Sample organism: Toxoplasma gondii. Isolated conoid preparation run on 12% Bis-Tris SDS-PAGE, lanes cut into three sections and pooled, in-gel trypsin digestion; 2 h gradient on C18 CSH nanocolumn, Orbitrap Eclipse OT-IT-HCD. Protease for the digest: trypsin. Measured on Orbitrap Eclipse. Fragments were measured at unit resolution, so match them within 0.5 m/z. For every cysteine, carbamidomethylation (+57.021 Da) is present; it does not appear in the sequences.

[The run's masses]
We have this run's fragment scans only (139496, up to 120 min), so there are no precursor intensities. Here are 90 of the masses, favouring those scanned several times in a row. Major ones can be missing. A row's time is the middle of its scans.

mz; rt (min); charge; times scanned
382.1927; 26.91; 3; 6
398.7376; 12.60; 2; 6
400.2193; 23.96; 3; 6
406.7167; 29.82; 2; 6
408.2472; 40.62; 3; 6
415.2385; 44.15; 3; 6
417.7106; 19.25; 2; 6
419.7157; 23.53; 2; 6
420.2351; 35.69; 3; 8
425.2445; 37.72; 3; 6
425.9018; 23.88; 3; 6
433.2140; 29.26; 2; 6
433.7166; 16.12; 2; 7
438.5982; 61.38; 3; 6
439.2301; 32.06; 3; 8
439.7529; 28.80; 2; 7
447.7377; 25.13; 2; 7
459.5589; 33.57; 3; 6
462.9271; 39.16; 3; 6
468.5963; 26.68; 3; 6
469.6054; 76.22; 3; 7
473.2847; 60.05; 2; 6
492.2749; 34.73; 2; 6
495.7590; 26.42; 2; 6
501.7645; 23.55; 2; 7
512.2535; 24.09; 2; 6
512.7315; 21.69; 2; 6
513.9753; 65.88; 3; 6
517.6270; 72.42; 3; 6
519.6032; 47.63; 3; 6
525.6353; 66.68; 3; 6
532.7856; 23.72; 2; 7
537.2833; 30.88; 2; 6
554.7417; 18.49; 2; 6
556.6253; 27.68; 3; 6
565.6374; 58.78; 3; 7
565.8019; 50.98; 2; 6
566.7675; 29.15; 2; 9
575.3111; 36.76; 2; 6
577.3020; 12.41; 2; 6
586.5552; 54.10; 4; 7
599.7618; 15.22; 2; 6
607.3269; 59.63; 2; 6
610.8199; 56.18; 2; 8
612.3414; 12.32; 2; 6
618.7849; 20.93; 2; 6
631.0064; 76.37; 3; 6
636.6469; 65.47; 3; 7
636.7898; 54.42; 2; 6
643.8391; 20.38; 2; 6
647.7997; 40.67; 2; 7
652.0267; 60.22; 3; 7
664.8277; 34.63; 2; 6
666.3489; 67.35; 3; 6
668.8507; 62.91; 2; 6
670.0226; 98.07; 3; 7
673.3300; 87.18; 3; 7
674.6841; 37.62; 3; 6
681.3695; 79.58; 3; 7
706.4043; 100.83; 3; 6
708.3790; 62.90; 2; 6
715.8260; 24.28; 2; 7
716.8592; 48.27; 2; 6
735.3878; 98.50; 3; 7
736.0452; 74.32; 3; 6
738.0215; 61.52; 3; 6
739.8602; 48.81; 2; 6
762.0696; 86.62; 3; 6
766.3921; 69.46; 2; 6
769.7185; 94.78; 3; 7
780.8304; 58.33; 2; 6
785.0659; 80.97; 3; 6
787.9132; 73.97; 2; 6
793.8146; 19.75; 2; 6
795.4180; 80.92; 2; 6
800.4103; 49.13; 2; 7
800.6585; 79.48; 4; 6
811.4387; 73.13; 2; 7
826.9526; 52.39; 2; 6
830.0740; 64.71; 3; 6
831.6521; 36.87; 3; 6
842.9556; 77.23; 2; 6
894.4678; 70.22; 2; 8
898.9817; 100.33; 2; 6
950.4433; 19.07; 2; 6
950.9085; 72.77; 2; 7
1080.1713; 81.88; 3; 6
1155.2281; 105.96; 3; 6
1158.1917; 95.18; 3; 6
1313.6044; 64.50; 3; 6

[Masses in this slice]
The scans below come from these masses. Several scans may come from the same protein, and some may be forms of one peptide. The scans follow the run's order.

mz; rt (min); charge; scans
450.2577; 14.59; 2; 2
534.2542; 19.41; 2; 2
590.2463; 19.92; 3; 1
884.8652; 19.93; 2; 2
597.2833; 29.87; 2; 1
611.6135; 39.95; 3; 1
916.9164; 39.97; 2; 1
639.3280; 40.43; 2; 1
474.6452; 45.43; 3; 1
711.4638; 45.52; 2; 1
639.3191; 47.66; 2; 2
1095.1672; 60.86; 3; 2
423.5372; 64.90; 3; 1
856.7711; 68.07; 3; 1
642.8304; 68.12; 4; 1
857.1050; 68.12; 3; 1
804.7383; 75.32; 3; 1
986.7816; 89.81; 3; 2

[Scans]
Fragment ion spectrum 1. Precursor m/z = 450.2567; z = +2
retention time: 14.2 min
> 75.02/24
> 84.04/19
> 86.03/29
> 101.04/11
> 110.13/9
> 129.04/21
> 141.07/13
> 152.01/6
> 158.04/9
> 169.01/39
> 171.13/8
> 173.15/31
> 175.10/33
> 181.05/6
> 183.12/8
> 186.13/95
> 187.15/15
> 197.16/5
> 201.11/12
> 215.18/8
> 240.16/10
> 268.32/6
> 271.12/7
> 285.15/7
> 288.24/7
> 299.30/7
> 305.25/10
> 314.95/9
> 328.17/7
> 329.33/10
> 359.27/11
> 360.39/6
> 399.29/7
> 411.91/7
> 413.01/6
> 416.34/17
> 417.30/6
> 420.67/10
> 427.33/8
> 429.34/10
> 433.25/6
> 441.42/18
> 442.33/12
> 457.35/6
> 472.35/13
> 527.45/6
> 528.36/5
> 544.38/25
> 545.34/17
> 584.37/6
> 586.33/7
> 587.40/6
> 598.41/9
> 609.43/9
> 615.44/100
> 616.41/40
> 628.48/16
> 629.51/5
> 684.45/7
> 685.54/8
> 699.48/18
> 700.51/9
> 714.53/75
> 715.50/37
Assignment: GQVAQQIR
Conf.: 99%
Annotation:
86.03 immonium L/I
175.10 y1
186.13 b2
268.32 b3-NH3
285.15 b3
288.24 y2
399.29 y3-NH3
416.34 y3
417.30 y3 isotope
441.42 precursor-H2O^2
527.45 y4-NH3
544.38 y4
584.37 a6
598.41 y5-NH3
615.44 y5
616.41 y5 isotope
714.53 y6
715.50 y6 isotope

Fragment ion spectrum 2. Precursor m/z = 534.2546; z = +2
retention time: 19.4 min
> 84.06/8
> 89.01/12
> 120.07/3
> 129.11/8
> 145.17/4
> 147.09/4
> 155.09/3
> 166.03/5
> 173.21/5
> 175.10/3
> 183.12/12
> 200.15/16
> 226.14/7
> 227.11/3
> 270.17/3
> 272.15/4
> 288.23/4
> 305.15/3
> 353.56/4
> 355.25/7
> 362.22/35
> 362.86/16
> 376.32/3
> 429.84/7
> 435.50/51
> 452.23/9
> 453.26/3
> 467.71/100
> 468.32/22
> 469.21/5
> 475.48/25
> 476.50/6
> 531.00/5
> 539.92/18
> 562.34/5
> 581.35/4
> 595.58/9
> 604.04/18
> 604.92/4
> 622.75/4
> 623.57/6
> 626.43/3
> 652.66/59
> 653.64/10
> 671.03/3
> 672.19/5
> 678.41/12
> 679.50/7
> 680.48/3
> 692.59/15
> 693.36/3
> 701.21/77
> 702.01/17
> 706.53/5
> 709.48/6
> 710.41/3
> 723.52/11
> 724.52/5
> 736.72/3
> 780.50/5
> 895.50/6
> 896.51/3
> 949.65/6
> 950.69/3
Assignment: ATDAFADAASK
Conf.: 90%
Annotation:
120.07 immonium F
129.11 y1-H2O
145.17 a2
147.09 y1
155.09 b2-H2O
173.21 b2
270.17 b3-H2O
305.15 y3
355.25 y7^2
376.32 y4
562.34 y6
709.48 y7
710.41 y7 isotope
780.50 y8
895.50 y9
896.51 y9 isotope

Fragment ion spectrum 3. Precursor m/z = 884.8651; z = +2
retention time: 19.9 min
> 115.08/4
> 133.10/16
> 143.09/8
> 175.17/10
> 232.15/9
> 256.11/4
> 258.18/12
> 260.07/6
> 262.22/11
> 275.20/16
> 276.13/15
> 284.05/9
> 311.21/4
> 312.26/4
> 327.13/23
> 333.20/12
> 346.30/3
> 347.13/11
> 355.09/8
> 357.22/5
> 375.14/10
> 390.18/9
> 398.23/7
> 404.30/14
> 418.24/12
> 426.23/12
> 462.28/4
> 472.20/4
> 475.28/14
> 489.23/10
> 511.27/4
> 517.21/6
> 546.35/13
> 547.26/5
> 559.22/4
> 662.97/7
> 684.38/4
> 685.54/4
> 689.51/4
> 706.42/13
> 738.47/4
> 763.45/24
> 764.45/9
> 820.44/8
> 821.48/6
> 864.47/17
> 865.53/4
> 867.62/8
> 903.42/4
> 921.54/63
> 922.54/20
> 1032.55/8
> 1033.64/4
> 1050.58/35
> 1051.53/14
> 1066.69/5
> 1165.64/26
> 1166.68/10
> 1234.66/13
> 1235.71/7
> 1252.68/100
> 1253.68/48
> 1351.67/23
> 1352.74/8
Assignment: AADCVSDEGTGCAAAASR
Conf.: 99%
Annotation:
115.08 a2
143.09 b2
175.17 y1
258.18 b3
262.22 y2
333.20 y3
390.18 a4
404.30 y4
418.24 b4
475.28 y5
489.23 a5
517.21 b5
546.35 y6
547.26 y6 isotope
689.51 y7-NH3
706.42 y7
763.45 y8
764.45 y8 isotope
820.44 a8
864.47 y9
865.53 y9 isotope
903.42 y10-H2O
921.54 y10
922.54 y10 isotope
1032.55 y11-H2O
1033.64 y11-H2O isotope
1050.58 y11
1051.53 y11 isotope
1165.64 y12
1166.68 y12 isotope
1234.66 y13-H2O
1235.71 y13-H2O isotope
1252.68 y13
1253.68 y13 isotope
1351.67 y14
1352.74 y14 isotope

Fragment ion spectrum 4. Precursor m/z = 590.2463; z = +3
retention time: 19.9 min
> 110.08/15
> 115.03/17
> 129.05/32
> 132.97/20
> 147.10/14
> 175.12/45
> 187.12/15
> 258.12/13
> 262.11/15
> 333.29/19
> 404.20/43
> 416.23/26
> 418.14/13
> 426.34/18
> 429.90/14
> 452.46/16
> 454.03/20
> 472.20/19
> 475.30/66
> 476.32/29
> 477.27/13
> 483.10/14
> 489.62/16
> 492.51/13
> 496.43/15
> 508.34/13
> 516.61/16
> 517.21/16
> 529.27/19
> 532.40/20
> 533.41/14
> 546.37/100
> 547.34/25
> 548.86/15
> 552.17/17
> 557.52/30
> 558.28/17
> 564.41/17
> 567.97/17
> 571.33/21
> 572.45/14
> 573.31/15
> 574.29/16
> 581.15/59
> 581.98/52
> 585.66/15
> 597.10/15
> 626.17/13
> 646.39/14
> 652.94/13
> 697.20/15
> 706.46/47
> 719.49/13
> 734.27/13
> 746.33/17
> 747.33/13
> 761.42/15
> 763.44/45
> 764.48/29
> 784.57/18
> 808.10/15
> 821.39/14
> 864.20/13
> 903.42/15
Same neutral mass as scan 3, in a different charge state and at about the same time. Shared peaks include that scan's y1, y2, y3, y4, y5, y6, y7 and y8.
Assignment: AADCVSDEGTGCAAAASR
Conf.: 99%
Annotation:
175.12 y1
258.12 b3
262.11 y2
333.29 y3
404.20 y4
418.14 b4
475.30 y5
476.32 y5 isotope
517.21 b5
532.40 b11^2
546.37 y6
547.34 y6 isotope
706.46 y7
763.44 y8
764.48 y8 isotope

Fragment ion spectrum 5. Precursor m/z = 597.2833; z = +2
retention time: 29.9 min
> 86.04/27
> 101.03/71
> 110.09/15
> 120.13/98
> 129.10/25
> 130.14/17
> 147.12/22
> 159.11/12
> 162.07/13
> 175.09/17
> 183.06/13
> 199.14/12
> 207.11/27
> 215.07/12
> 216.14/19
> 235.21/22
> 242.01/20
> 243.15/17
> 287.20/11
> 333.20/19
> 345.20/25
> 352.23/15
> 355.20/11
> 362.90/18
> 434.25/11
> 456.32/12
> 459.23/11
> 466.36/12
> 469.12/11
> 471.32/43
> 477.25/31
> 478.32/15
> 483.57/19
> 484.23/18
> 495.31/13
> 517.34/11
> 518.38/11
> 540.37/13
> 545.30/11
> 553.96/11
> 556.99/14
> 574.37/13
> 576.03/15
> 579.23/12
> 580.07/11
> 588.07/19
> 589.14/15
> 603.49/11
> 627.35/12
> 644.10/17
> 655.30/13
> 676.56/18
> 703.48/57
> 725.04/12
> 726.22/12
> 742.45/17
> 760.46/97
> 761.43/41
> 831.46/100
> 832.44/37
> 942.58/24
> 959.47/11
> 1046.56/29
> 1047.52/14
Assignment: FSQAGPEGSWK
Conf.: 99%
Annotation:
129.10 y1-H2O
147.12 y1
159.11 immonium W
207.11 a2
235.21 b2
333.20 y2
345.20 b3-H2O
352.23 y6^2
434.25 b4
459.23 y4-H2O
471.32 y9-H2O^2
477.25 y4
703.48 y6
760.46 y7
761.43 y7 isotope
831.46 y8
832.44 y8 isotope
959.47 y9
1046.56 y10

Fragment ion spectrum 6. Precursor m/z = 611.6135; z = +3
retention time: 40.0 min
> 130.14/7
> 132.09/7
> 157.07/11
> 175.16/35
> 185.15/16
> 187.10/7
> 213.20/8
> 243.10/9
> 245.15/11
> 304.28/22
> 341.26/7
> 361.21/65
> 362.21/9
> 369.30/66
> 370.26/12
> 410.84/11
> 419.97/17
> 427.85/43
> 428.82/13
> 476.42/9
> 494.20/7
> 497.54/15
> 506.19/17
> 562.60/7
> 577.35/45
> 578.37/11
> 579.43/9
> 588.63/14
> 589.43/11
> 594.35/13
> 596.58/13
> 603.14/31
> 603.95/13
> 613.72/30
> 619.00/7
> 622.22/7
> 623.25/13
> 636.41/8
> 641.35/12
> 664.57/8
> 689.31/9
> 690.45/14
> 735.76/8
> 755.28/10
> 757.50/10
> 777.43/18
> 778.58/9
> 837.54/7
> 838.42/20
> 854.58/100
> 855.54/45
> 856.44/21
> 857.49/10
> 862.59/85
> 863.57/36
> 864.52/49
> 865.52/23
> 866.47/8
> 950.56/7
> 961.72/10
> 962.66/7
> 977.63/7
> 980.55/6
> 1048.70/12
Assignment: EHSSAENTLSSLASDER
Conf.: 99%
Annotation:
175.16 y1
304.28 y2
419.97 b8-H2O^2
476.42 b9-H2O^2
494.20 b5-H2O
506.19 y4
577.35 y5
578.37 y5 isotope
623.25 b6-H2O
641.35 b6
664.57 b13^2
690.45 y6
755.28 b7
777.43 y7
778.58 y7 isotope
838.42 b8-H2O
864.52 y8
865.52 y8 isotope
977.63 y9

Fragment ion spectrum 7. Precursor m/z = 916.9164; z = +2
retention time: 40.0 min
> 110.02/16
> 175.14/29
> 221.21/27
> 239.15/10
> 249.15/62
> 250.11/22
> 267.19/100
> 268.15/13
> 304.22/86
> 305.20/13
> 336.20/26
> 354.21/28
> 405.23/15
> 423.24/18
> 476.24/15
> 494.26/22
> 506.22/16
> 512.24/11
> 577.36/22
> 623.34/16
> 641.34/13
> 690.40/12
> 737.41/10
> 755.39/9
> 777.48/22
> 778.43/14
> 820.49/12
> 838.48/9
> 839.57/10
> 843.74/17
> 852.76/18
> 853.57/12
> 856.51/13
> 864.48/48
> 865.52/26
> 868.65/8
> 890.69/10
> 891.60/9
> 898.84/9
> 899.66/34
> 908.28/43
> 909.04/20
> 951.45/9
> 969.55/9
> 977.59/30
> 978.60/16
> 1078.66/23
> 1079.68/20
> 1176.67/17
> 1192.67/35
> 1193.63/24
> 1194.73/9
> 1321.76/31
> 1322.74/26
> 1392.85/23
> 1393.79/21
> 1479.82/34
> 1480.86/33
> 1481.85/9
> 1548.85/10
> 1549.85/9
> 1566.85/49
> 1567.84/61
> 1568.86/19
Same neutral mass as scan 6, at another charge and at about the same time. The peaks in common include scan 6's y1, y2, y4, y5, y6, y7, y8 and y9.
Assignment: EHSSAENTLSSLASDER
Conf.: 99%
Annotation:
110.02 immonium H
175.14 y1
239.15 a2
249.15 b2-H2O
267.19 b2
304.22 y2
336.20 b3-H2O
354.21 b3
423.24 b4-H2O
494.26 b5-H2O
506.22 y4
512.24 b5
577.36 y5
623.34 b6-H2O
641.34 b6
690.40 y6
737.41 b7-H2O
755.39 b7
777.48 y7
778.43 y7 isotope
838.48 b8-H2O
852.76 y16^2
856.51 b8
864.48 y8
865.52 y8 isotope
908.28 precursor-H2O^2
951.45 b9-H2O
969.55 b9
977.59 y9
978.60 y9 isotope
1078.66 y10
1192.67 y11
1193.63 y11 isotope
1321.76 y12
1322.74 y12 isotope
1392.85 y13
1393.79 y13 isotope
1479.82 y14
1480.86 y14 isotope
1548.85 y15-H2O
1549.85 y15-H2O isotope
1566.85 y15

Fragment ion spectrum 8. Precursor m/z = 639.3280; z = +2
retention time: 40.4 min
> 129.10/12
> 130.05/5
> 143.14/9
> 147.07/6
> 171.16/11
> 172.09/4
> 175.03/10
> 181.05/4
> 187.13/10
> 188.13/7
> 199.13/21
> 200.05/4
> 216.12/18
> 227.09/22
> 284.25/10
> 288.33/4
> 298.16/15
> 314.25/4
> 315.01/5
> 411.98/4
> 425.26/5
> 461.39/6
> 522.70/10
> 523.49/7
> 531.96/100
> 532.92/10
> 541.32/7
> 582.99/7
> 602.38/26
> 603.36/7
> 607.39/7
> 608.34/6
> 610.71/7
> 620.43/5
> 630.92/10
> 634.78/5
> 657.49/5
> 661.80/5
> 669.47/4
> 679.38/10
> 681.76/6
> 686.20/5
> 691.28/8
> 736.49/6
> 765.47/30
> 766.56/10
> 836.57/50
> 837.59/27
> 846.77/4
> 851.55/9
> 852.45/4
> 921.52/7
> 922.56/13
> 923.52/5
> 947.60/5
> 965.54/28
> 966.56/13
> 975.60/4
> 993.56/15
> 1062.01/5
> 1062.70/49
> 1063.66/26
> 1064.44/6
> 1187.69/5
Assignment: TNPEAYSQVLR
Conf.: 99%
Annotation:
175.03 y1
199.13 b2-NH3
216.12 b2
288.33 y2
425.26 b4-NH3
531.96 y9^2
602.38 y5
603.36 y5 isotope
765.47 y6
766.56 y6 isotope
836.57 y7
837.59 y7 isotope
947.60 y8-H2O
965.54 y8
966.56 y8 isotope
1062.70 y9
1063.66 y9 isotope

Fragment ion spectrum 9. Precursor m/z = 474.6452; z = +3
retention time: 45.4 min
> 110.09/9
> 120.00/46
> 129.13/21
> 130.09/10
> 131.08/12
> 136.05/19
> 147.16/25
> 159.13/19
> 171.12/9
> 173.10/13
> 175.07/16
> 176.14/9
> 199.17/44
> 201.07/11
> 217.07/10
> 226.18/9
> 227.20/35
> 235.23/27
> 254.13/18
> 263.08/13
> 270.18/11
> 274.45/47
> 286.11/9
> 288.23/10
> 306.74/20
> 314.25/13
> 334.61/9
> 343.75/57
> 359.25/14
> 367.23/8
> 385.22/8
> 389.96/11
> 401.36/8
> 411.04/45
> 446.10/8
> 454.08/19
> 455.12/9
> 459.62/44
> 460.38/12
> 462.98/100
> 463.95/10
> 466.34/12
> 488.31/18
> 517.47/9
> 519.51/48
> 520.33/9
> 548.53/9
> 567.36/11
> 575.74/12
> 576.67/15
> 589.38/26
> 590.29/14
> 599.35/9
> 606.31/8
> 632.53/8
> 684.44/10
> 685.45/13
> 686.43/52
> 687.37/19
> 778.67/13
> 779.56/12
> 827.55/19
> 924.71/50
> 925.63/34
Assignment: ASLLLPSLRPVKK
Conf.: 99%
Annotation:
131.08 a2
147.16 y1
159.13 b2
254.13 b3-H2O
367.23 b4-H2O
385.22 b4
462.98 y8^2
519.51 y9^2
632.53 y11^2
827.55 y7
924.71 y8
925.63 y8 isotope

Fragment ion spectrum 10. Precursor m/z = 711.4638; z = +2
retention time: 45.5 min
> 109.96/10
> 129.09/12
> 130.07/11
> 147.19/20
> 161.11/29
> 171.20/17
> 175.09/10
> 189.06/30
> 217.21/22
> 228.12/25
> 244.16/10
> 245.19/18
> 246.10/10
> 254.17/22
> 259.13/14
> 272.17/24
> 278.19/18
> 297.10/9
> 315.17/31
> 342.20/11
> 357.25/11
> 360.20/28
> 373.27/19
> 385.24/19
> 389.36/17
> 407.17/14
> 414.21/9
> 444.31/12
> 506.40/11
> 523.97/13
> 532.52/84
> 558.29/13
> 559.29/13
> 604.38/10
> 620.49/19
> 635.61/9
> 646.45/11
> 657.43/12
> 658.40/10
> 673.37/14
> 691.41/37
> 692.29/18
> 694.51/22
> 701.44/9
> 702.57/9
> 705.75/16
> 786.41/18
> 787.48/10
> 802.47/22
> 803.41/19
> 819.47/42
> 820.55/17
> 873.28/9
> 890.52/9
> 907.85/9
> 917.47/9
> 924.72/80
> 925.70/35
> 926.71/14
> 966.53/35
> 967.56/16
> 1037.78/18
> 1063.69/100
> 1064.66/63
Same neutral mass as scan 9, in a different charge state and at about the same time. The peaks in common include that scan's b4, y1 and y8.
Assignment: ASLLLPSLRPVKK
Conf.: 90%
Annotation:
147.19 y1
244.16 a3
254.17 b3-H2O
272.17 b3
357.25 a4 or y3-NH3
385.24 b4
924.72 y8
925.70 y8 isotope
1037.78 y9

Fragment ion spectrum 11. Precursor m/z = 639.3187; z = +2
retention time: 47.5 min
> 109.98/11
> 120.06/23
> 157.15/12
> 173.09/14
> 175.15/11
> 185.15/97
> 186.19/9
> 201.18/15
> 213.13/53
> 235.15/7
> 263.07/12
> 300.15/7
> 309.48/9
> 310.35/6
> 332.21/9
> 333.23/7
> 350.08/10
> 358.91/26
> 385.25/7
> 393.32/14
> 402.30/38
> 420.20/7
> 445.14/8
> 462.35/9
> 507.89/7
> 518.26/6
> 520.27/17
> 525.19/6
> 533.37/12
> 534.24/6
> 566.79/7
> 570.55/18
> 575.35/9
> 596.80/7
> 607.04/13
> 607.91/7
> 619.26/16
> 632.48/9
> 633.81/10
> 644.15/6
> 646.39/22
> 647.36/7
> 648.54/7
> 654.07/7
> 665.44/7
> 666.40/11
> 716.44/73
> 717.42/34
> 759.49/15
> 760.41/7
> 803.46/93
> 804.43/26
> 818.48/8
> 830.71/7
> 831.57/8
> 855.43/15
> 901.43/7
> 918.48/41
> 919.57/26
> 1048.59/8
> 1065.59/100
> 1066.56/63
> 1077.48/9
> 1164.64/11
Assignment: IVFDSPVCNAR
Conf.: 99%
Annotation:
120.06 immonium F
157.15 y1-H2O
175.15 y1
185.15 a2
213.13 b2
332.21 a3
358.91 y6^2
393.32 y7-H2O^2
402.30 y7^2
520.27 y4
533.37 y9^2
619.26 y5
716.44 y6
717.42 y6 isotope
803.46 y7
804.43 y7 isotope
918.48 y8
919.57 y8 isotope
1048.59 y9-NH3
1065.59 y9
1066.56 y9 isotope
1164.64 y10

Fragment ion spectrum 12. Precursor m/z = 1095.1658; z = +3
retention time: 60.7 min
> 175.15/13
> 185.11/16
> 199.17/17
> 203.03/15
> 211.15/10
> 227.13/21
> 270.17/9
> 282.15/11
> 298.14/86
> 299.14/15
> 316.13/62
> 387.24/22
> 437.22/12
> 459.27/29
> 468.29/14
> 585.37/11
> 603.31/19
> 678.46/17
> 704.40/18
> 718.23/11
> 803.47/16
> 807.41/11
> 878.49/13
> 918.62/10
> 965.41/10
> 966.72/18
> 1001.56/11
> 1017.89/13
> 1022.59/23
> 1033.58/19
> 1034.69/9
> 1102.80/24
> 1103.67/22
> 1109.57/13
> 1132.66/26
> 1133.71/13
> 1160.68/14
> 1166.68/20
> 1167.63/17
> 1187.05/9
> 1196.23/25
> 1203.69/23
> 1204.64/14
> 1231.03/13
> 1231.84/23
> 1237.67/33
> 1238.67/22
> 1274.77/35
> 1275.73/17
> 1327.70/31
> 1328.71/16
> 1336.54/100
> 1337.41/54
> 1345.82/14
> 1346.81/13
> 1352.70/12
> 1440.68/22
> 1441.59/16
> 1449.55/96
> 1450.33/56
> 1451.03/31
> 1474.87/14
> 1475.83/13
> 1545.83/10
Assignment: DSLAPEPLAADGLHTQEGEDAGSGSAETTETAR
Conf.: 99%
Annotation:
175.15 y1 or a2
185.11 b2-H2O
203.03 b2
298.14 b3-H2O
316.13 b3
387.24 b4
459.27 y4-NH3
585.37 a6
678.46 y6
807.41 y7
878.49 y8
966.72 b19^2 or y29^3
1017.89 y20^2
1022.59 y10
1102.80 y22^2
1109.57 y11
1166.68 y12
1167.63 y12 isotope
1203.69 b25^2
1231.03 y25^2
1237.67 y13
1238.67 y13 isotope
1336.54 y27^2
1352.70 y14
1449.55 y29^2

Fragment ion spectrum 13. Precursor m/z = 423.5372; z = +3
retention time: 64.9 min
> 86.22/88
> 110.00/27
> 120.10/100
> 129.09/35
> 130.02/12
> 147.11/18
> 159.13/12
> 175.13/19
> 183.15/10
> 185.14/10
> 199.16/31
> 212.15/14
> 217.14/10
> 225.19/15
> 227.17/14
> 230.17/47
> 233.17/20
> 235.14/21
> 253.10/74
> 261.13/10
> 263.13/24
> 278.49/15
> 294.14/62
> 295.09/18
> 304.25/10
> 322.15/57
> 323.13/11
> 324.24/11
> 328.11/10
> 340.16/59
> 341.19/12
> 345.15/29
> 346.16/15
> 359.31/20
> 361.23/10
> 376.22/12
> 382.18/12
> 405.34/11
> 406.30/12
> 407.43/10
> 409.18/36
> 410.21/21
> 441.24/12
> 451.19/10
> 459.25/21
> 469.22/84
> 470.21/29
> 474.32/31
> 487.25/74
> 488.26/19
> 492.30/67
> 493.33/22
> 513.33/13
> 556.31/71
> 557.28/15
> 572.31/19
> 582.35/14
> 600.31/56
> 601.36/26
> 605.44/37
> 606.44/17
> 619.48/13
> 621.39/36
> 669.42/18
Assignment: DHSFLLFDM(+15.99)K
Conf.: 99%
Annotation:
86.22 immonium L/I
110.00 immonium H
120.10 immonium F
129.09 y1-H2O
147.11 y1
235.14 b2-H2O
253.10 b2
294.14 y2
322.15 b3-H2O
340.16 b3
409.18 y3
459.25 a4
469.22 b4-H2O
470.21 b4-H2O isotope
487.25 b4
556.31 y4
557.28 y4 isotope
600.31 b5
601.36 b5 isotope
669.42 y5

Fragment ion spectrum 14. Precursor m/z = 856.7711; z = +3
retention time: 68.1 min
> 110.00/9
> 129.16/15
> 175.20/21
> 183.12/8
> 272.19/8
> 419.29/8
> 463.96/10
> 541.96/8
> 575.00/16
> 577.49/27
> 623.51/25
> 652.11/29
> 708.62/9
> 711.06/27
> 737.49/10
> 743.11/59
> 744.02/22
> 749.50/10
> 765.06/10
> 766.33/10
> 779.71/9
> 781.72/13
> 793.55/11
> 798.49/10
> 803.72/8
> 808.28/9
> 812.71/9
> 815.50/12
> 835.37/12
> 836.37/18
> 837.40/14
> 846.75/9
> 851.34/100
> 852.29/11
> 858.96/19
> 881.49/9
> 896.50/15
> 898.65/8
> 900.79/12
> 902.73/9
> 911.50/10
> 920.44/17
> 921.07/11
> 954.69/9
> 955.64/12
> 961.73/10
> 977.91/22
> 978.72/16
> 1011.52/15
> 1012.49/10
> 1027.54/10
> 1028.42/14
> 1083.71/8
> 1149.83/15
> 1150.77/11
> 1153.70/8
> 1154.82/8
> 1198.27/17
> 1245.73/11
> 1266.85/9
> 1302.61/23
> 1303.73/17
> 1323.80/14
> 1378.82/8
Assignment: RAPVSSLSGVQALGPHDFTLCAER
Conf.: 99%
Annotation:
110.00 immonium H
129.16 a1
175.20 y1
541.96 b11^2
575.00 y9^2
577.49 b12^2
623.51 y10^2
708.62 y12^2
711.06 b15^2
743.11 y21-H2O^3 or y21-NH3^3
749.50 y6
779.71 b16^2
798.49 b8
808.28 y14^2
896.50 y7
954.69 b10
1011.52 y8
1012.49 y8 isotope
1153.70 b12
1245.73 y10
1266.85 b13
1302.61 y11
1303.73 y11 isotope
1323.80 b14

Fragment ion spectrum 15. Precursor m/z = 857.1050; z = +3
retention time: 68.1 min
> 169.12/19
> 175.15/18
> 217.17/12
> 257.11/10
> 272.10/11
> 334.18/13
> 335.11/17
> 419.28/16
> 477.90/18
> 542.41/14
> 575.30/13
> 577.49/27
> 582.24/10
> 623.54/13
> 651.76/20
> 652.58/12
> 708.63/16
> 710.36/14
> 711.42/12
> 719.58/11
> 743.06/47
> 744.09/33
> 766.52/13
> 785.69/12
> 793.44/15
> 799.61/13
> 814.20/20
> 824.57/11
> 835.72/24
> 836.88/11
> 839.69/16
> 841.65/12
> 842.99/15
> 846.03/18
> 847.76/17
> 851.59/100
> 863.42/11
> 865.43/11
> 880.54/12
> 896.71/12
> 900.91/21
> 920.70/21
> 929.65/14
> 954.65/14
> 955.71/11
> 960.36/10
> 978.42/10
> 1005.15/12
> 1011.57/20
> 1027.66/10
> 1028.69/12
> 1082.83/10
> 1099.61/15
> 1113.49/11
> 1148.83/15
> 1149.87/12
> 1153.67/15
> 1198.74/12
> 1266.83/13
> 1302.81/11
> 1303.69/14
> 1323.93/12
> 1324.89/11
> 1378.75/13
Assignment: RAPVSSLSGVQALGPHDFTLCAER with an M+1 precursor
Conf.: 90%
Annotation:
175.15 y1
477.90 b10^2
577.49 b12^2
623.54 y10^2
708.63 y12^2
743.06 y21-H2O^3
896.71 y7
929.65 y17^2
954.65 b10
955.71 b10 isotope
1011.57 y8
1082.83 b11
1153.67 b12
1266.83 b13
1302.81 y11
1323.93 b14
1324.89 b14 isotope

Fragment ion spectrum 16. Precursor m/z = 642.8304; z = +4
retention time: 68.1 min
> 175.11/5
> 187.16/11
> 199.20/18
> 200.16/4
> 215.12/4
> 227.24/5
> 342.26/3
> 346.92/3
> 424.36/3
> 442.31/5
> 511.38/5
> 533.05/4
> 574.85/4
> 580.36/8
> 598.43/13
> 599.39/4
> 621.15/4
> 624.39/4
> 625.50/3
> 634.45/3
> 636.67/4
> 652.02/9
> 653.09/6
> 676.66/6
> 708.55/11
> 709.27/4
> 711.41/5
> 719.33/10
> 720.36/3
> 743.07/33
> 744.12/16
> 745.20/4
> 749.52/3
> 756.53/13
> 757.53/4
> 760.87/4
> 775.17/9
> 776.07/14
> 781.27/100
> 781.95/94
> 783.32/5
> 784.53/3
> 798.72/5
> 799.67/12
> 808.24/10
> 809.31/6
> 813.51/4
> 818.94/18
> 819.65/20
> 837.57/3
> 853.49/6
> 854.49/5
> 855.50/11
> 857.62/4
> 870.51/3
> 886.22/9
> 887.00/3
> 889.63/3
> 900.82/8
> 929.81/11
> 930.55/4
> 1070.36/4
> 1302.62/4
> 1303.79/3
Same neutral mass as scan 14, in a different charge state and at about the same time. Recurring here: scan 14's y1, y6, y9^2, y11, y12^2 and y14^2.
Assignment: RAPVSSLSGVQALGPHDFTLCAER
Conf.: 99%
Annotation:
175.11 y1
424.36 b4
511.38 b5
574.85 y9^2
580.36 b6-H2O
598.43 b6
599.39 b6 isotope
652.02 y11^2 or y18-H2O^3
708.55 y12^2
711.41 b7
749.52 y6
775.17 y22-H2O^3
781.27 y22^3
808.24 y14^2
855.50 b9
857.62 y15^2
886.22 y16^2
929.81 y17^2
1302.62 y11
1303.79 y11 isotope

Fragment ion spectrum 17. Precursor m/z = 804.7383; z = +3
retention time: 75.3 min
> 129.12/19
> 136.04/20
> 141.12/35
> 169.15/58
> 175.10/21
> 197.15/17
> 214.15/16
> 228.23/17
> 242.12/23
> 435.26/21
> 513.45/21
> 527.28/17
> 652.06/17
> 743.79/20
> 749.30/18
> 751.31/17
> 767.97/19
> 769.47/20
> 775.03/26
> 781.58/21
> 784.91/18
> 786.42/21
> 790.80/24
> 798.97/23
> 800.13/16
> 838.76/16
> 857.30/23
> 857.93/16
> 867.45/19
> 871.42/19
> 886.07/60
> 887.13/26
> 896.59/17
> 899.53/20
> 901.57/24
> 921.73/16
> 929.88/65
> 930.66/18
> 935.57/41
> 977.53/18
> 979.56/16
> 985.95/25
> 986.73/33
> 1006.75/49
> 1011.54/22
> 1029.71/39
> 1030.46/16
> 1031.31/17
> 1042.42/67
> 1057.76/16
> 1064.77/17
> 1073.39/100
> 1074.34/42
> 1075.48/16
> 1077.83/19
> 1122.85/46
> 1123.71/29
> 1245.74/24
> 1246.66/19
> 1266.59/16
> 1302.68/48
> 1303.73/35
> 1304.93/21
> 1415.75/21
Compared with scan 14, the neutral mass is about 156.10 Da lighter. The peaks in common include that scan's y1, y6, y7, y8, y10 and y11.
Assignment: APVSSLSGVQALGPHDFTLCAER
Conf.: 99%
Annotation:
141.12 a2
169.15 b2
175.10 y1
435.26 y11^3
652.06 y11^2
743.79 y13^2
749.30 y6
857.30 y15^2
886.07 y16^2
896.59 y7
929.88 y17^2
979.56 b11-H2O
985.95 y18^2
1011.54 y8
1029.71 y19^2
1073.39 y20^2
1122.85 y21^2
1245.74 y10
1246.66 y10 isotope
1302.68 y11
1303.73 y11 isotope
1415.75 y12

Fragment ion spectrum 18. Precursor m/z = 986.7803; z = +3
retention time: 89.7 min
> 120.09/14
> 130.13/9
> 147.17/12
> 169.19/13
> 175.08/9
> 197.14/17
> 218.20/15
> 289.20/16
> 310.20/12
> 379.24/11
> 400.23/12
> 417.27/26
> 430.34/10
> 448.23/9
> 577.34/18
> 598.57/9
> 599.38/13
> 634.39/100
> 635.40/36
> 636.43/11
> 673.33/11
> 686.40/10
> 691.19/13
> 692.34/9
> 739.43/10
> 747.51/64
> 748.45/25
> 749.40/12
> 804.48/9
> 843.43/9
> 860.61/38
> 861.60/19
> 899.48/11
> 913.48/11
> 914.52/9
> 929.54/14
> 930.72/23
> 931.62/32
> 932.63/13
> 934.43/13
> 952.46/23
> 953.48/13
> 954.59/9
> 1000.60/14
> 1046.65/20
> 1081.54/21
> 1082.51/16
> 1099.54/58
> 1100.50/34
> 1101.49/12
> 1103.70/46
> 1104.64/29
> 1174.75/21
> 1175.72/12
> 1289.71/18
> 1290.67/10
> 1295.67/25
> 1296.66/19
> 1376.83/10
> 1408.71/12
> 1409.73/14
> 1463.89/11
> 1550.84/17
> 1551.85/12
Assignment: GEAGGFCSDAFPVISSSDAGDALLGCQAAK
Conf.: 99%
Annotation:
120.09 immonium F
147.17 y1
169.19 b2-H2O
218.20 y2
289.20 y3
417.27 y4
577.34 y5
634.39 y6
635.40 y6 isotope
739.43 b15-H2O^2
747.51 y7
860.61 y8
861.60 y8 isotope
930.72 y19^2
931.62 y9
932.63 y9 isotope
934.43 b10-H2O
952.46 b10
953.48 b10 isotope
1046.65 y10
1081.54 b11-H2O
1082.51 b11-H2O isotope
1099.54 b11
1100.50 b11 isotope
1103.70 y11
1104.64 y11 isotope
1174.75 y12
1175.72 y12 isotope
1289.71 y13
1290.67 y13 isotope
1295.67 b13
1296.66 b13 isotope
1376.83 y14
1408.71 b14
1463.89 y15
1550.84 y16
1551.85 y16 isotope

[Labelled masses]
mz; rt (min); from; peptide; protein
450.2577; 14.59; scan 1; GQVAQQIR; Uncharacterized protein (S8F3I2)
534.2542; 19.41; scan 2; ATDAFADAASK; Uncharacterized protein (S8F3I2)
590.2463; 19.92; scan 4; AADCVSDEGTGCAAAASR; Uncharacterized protein (S8F3I2)
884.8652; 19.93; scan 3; AADCVSDEGTGCAAAASR; Uncharacterized protein (S8F3I2)
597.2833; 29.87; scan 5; FSQAGPEGSWK; Uncharacterized protein (S8F3I2)
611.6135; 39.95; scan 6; EHSSAENTLSSLASDER; Uncharacterized protein (S8F3I2)
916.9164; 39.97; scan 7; EHSSAENTLSSLASDER; Uncharacterized protein (S8F3I2)
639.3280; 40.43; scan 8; TNPEAYSQVLR; Uncharacterized protein (S8F3I2)
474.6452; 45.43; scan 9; ASLLLPSLRPVKK; Uncharacterized protein (S8F3I2)
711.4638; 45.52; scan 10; ASLLLPSLRPVKK; Uncharacterized protein (S8F3I2)
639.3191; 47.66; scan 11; IVFDSPVCNAR; Uncharacterized protein (S8F3I2)
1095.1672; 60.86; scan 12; DSLAPEPLAADGLHTQEGEDAGSGSAETTETAR; Uncharacterized protein (S8F3I2)
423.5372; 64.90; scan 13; DHSFLLFDM(+15.99)K; Uncharacterized protein (S8F3I2)
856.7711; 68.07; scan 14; RAPVSSLSGVQALGPHDFTLCAER; Uncharacterized protein (S8F3I2)
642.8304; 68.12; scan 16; RAPVSSLSGVQALGPHDFTLCAER; Uncharacterized protein (S8F3I2)
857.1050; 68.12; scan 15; RAPVSSLSGVQALGPHDFTLCAER with an M+1 precursor; Uncharacterized protein (S8F3I2)
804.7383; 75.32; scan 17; APVSSLSGVQALGPHDFTLCAER; Uncharacterized protein (S8F3I2)
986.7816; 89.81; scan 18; GEAGGFCSDAFPVISSSDAGDALLGCQAAK; Uncharacterized protein (S8F3I2)

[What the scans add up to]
- Scans 1, 2, 3, 4, 5, 6, 7, 8, 9, 10, 11, 12, 13, 14, 15, 16, 17 and 18: 13 peptides of Uncharacterized protein (TGME49_256840, S8F3I2). These scans cover residues 191-201, 213-220, 328-377, 386-396, 443-452, 460-507, 559-569, 609-621, 667-677 and 697-720 of its 764 residues.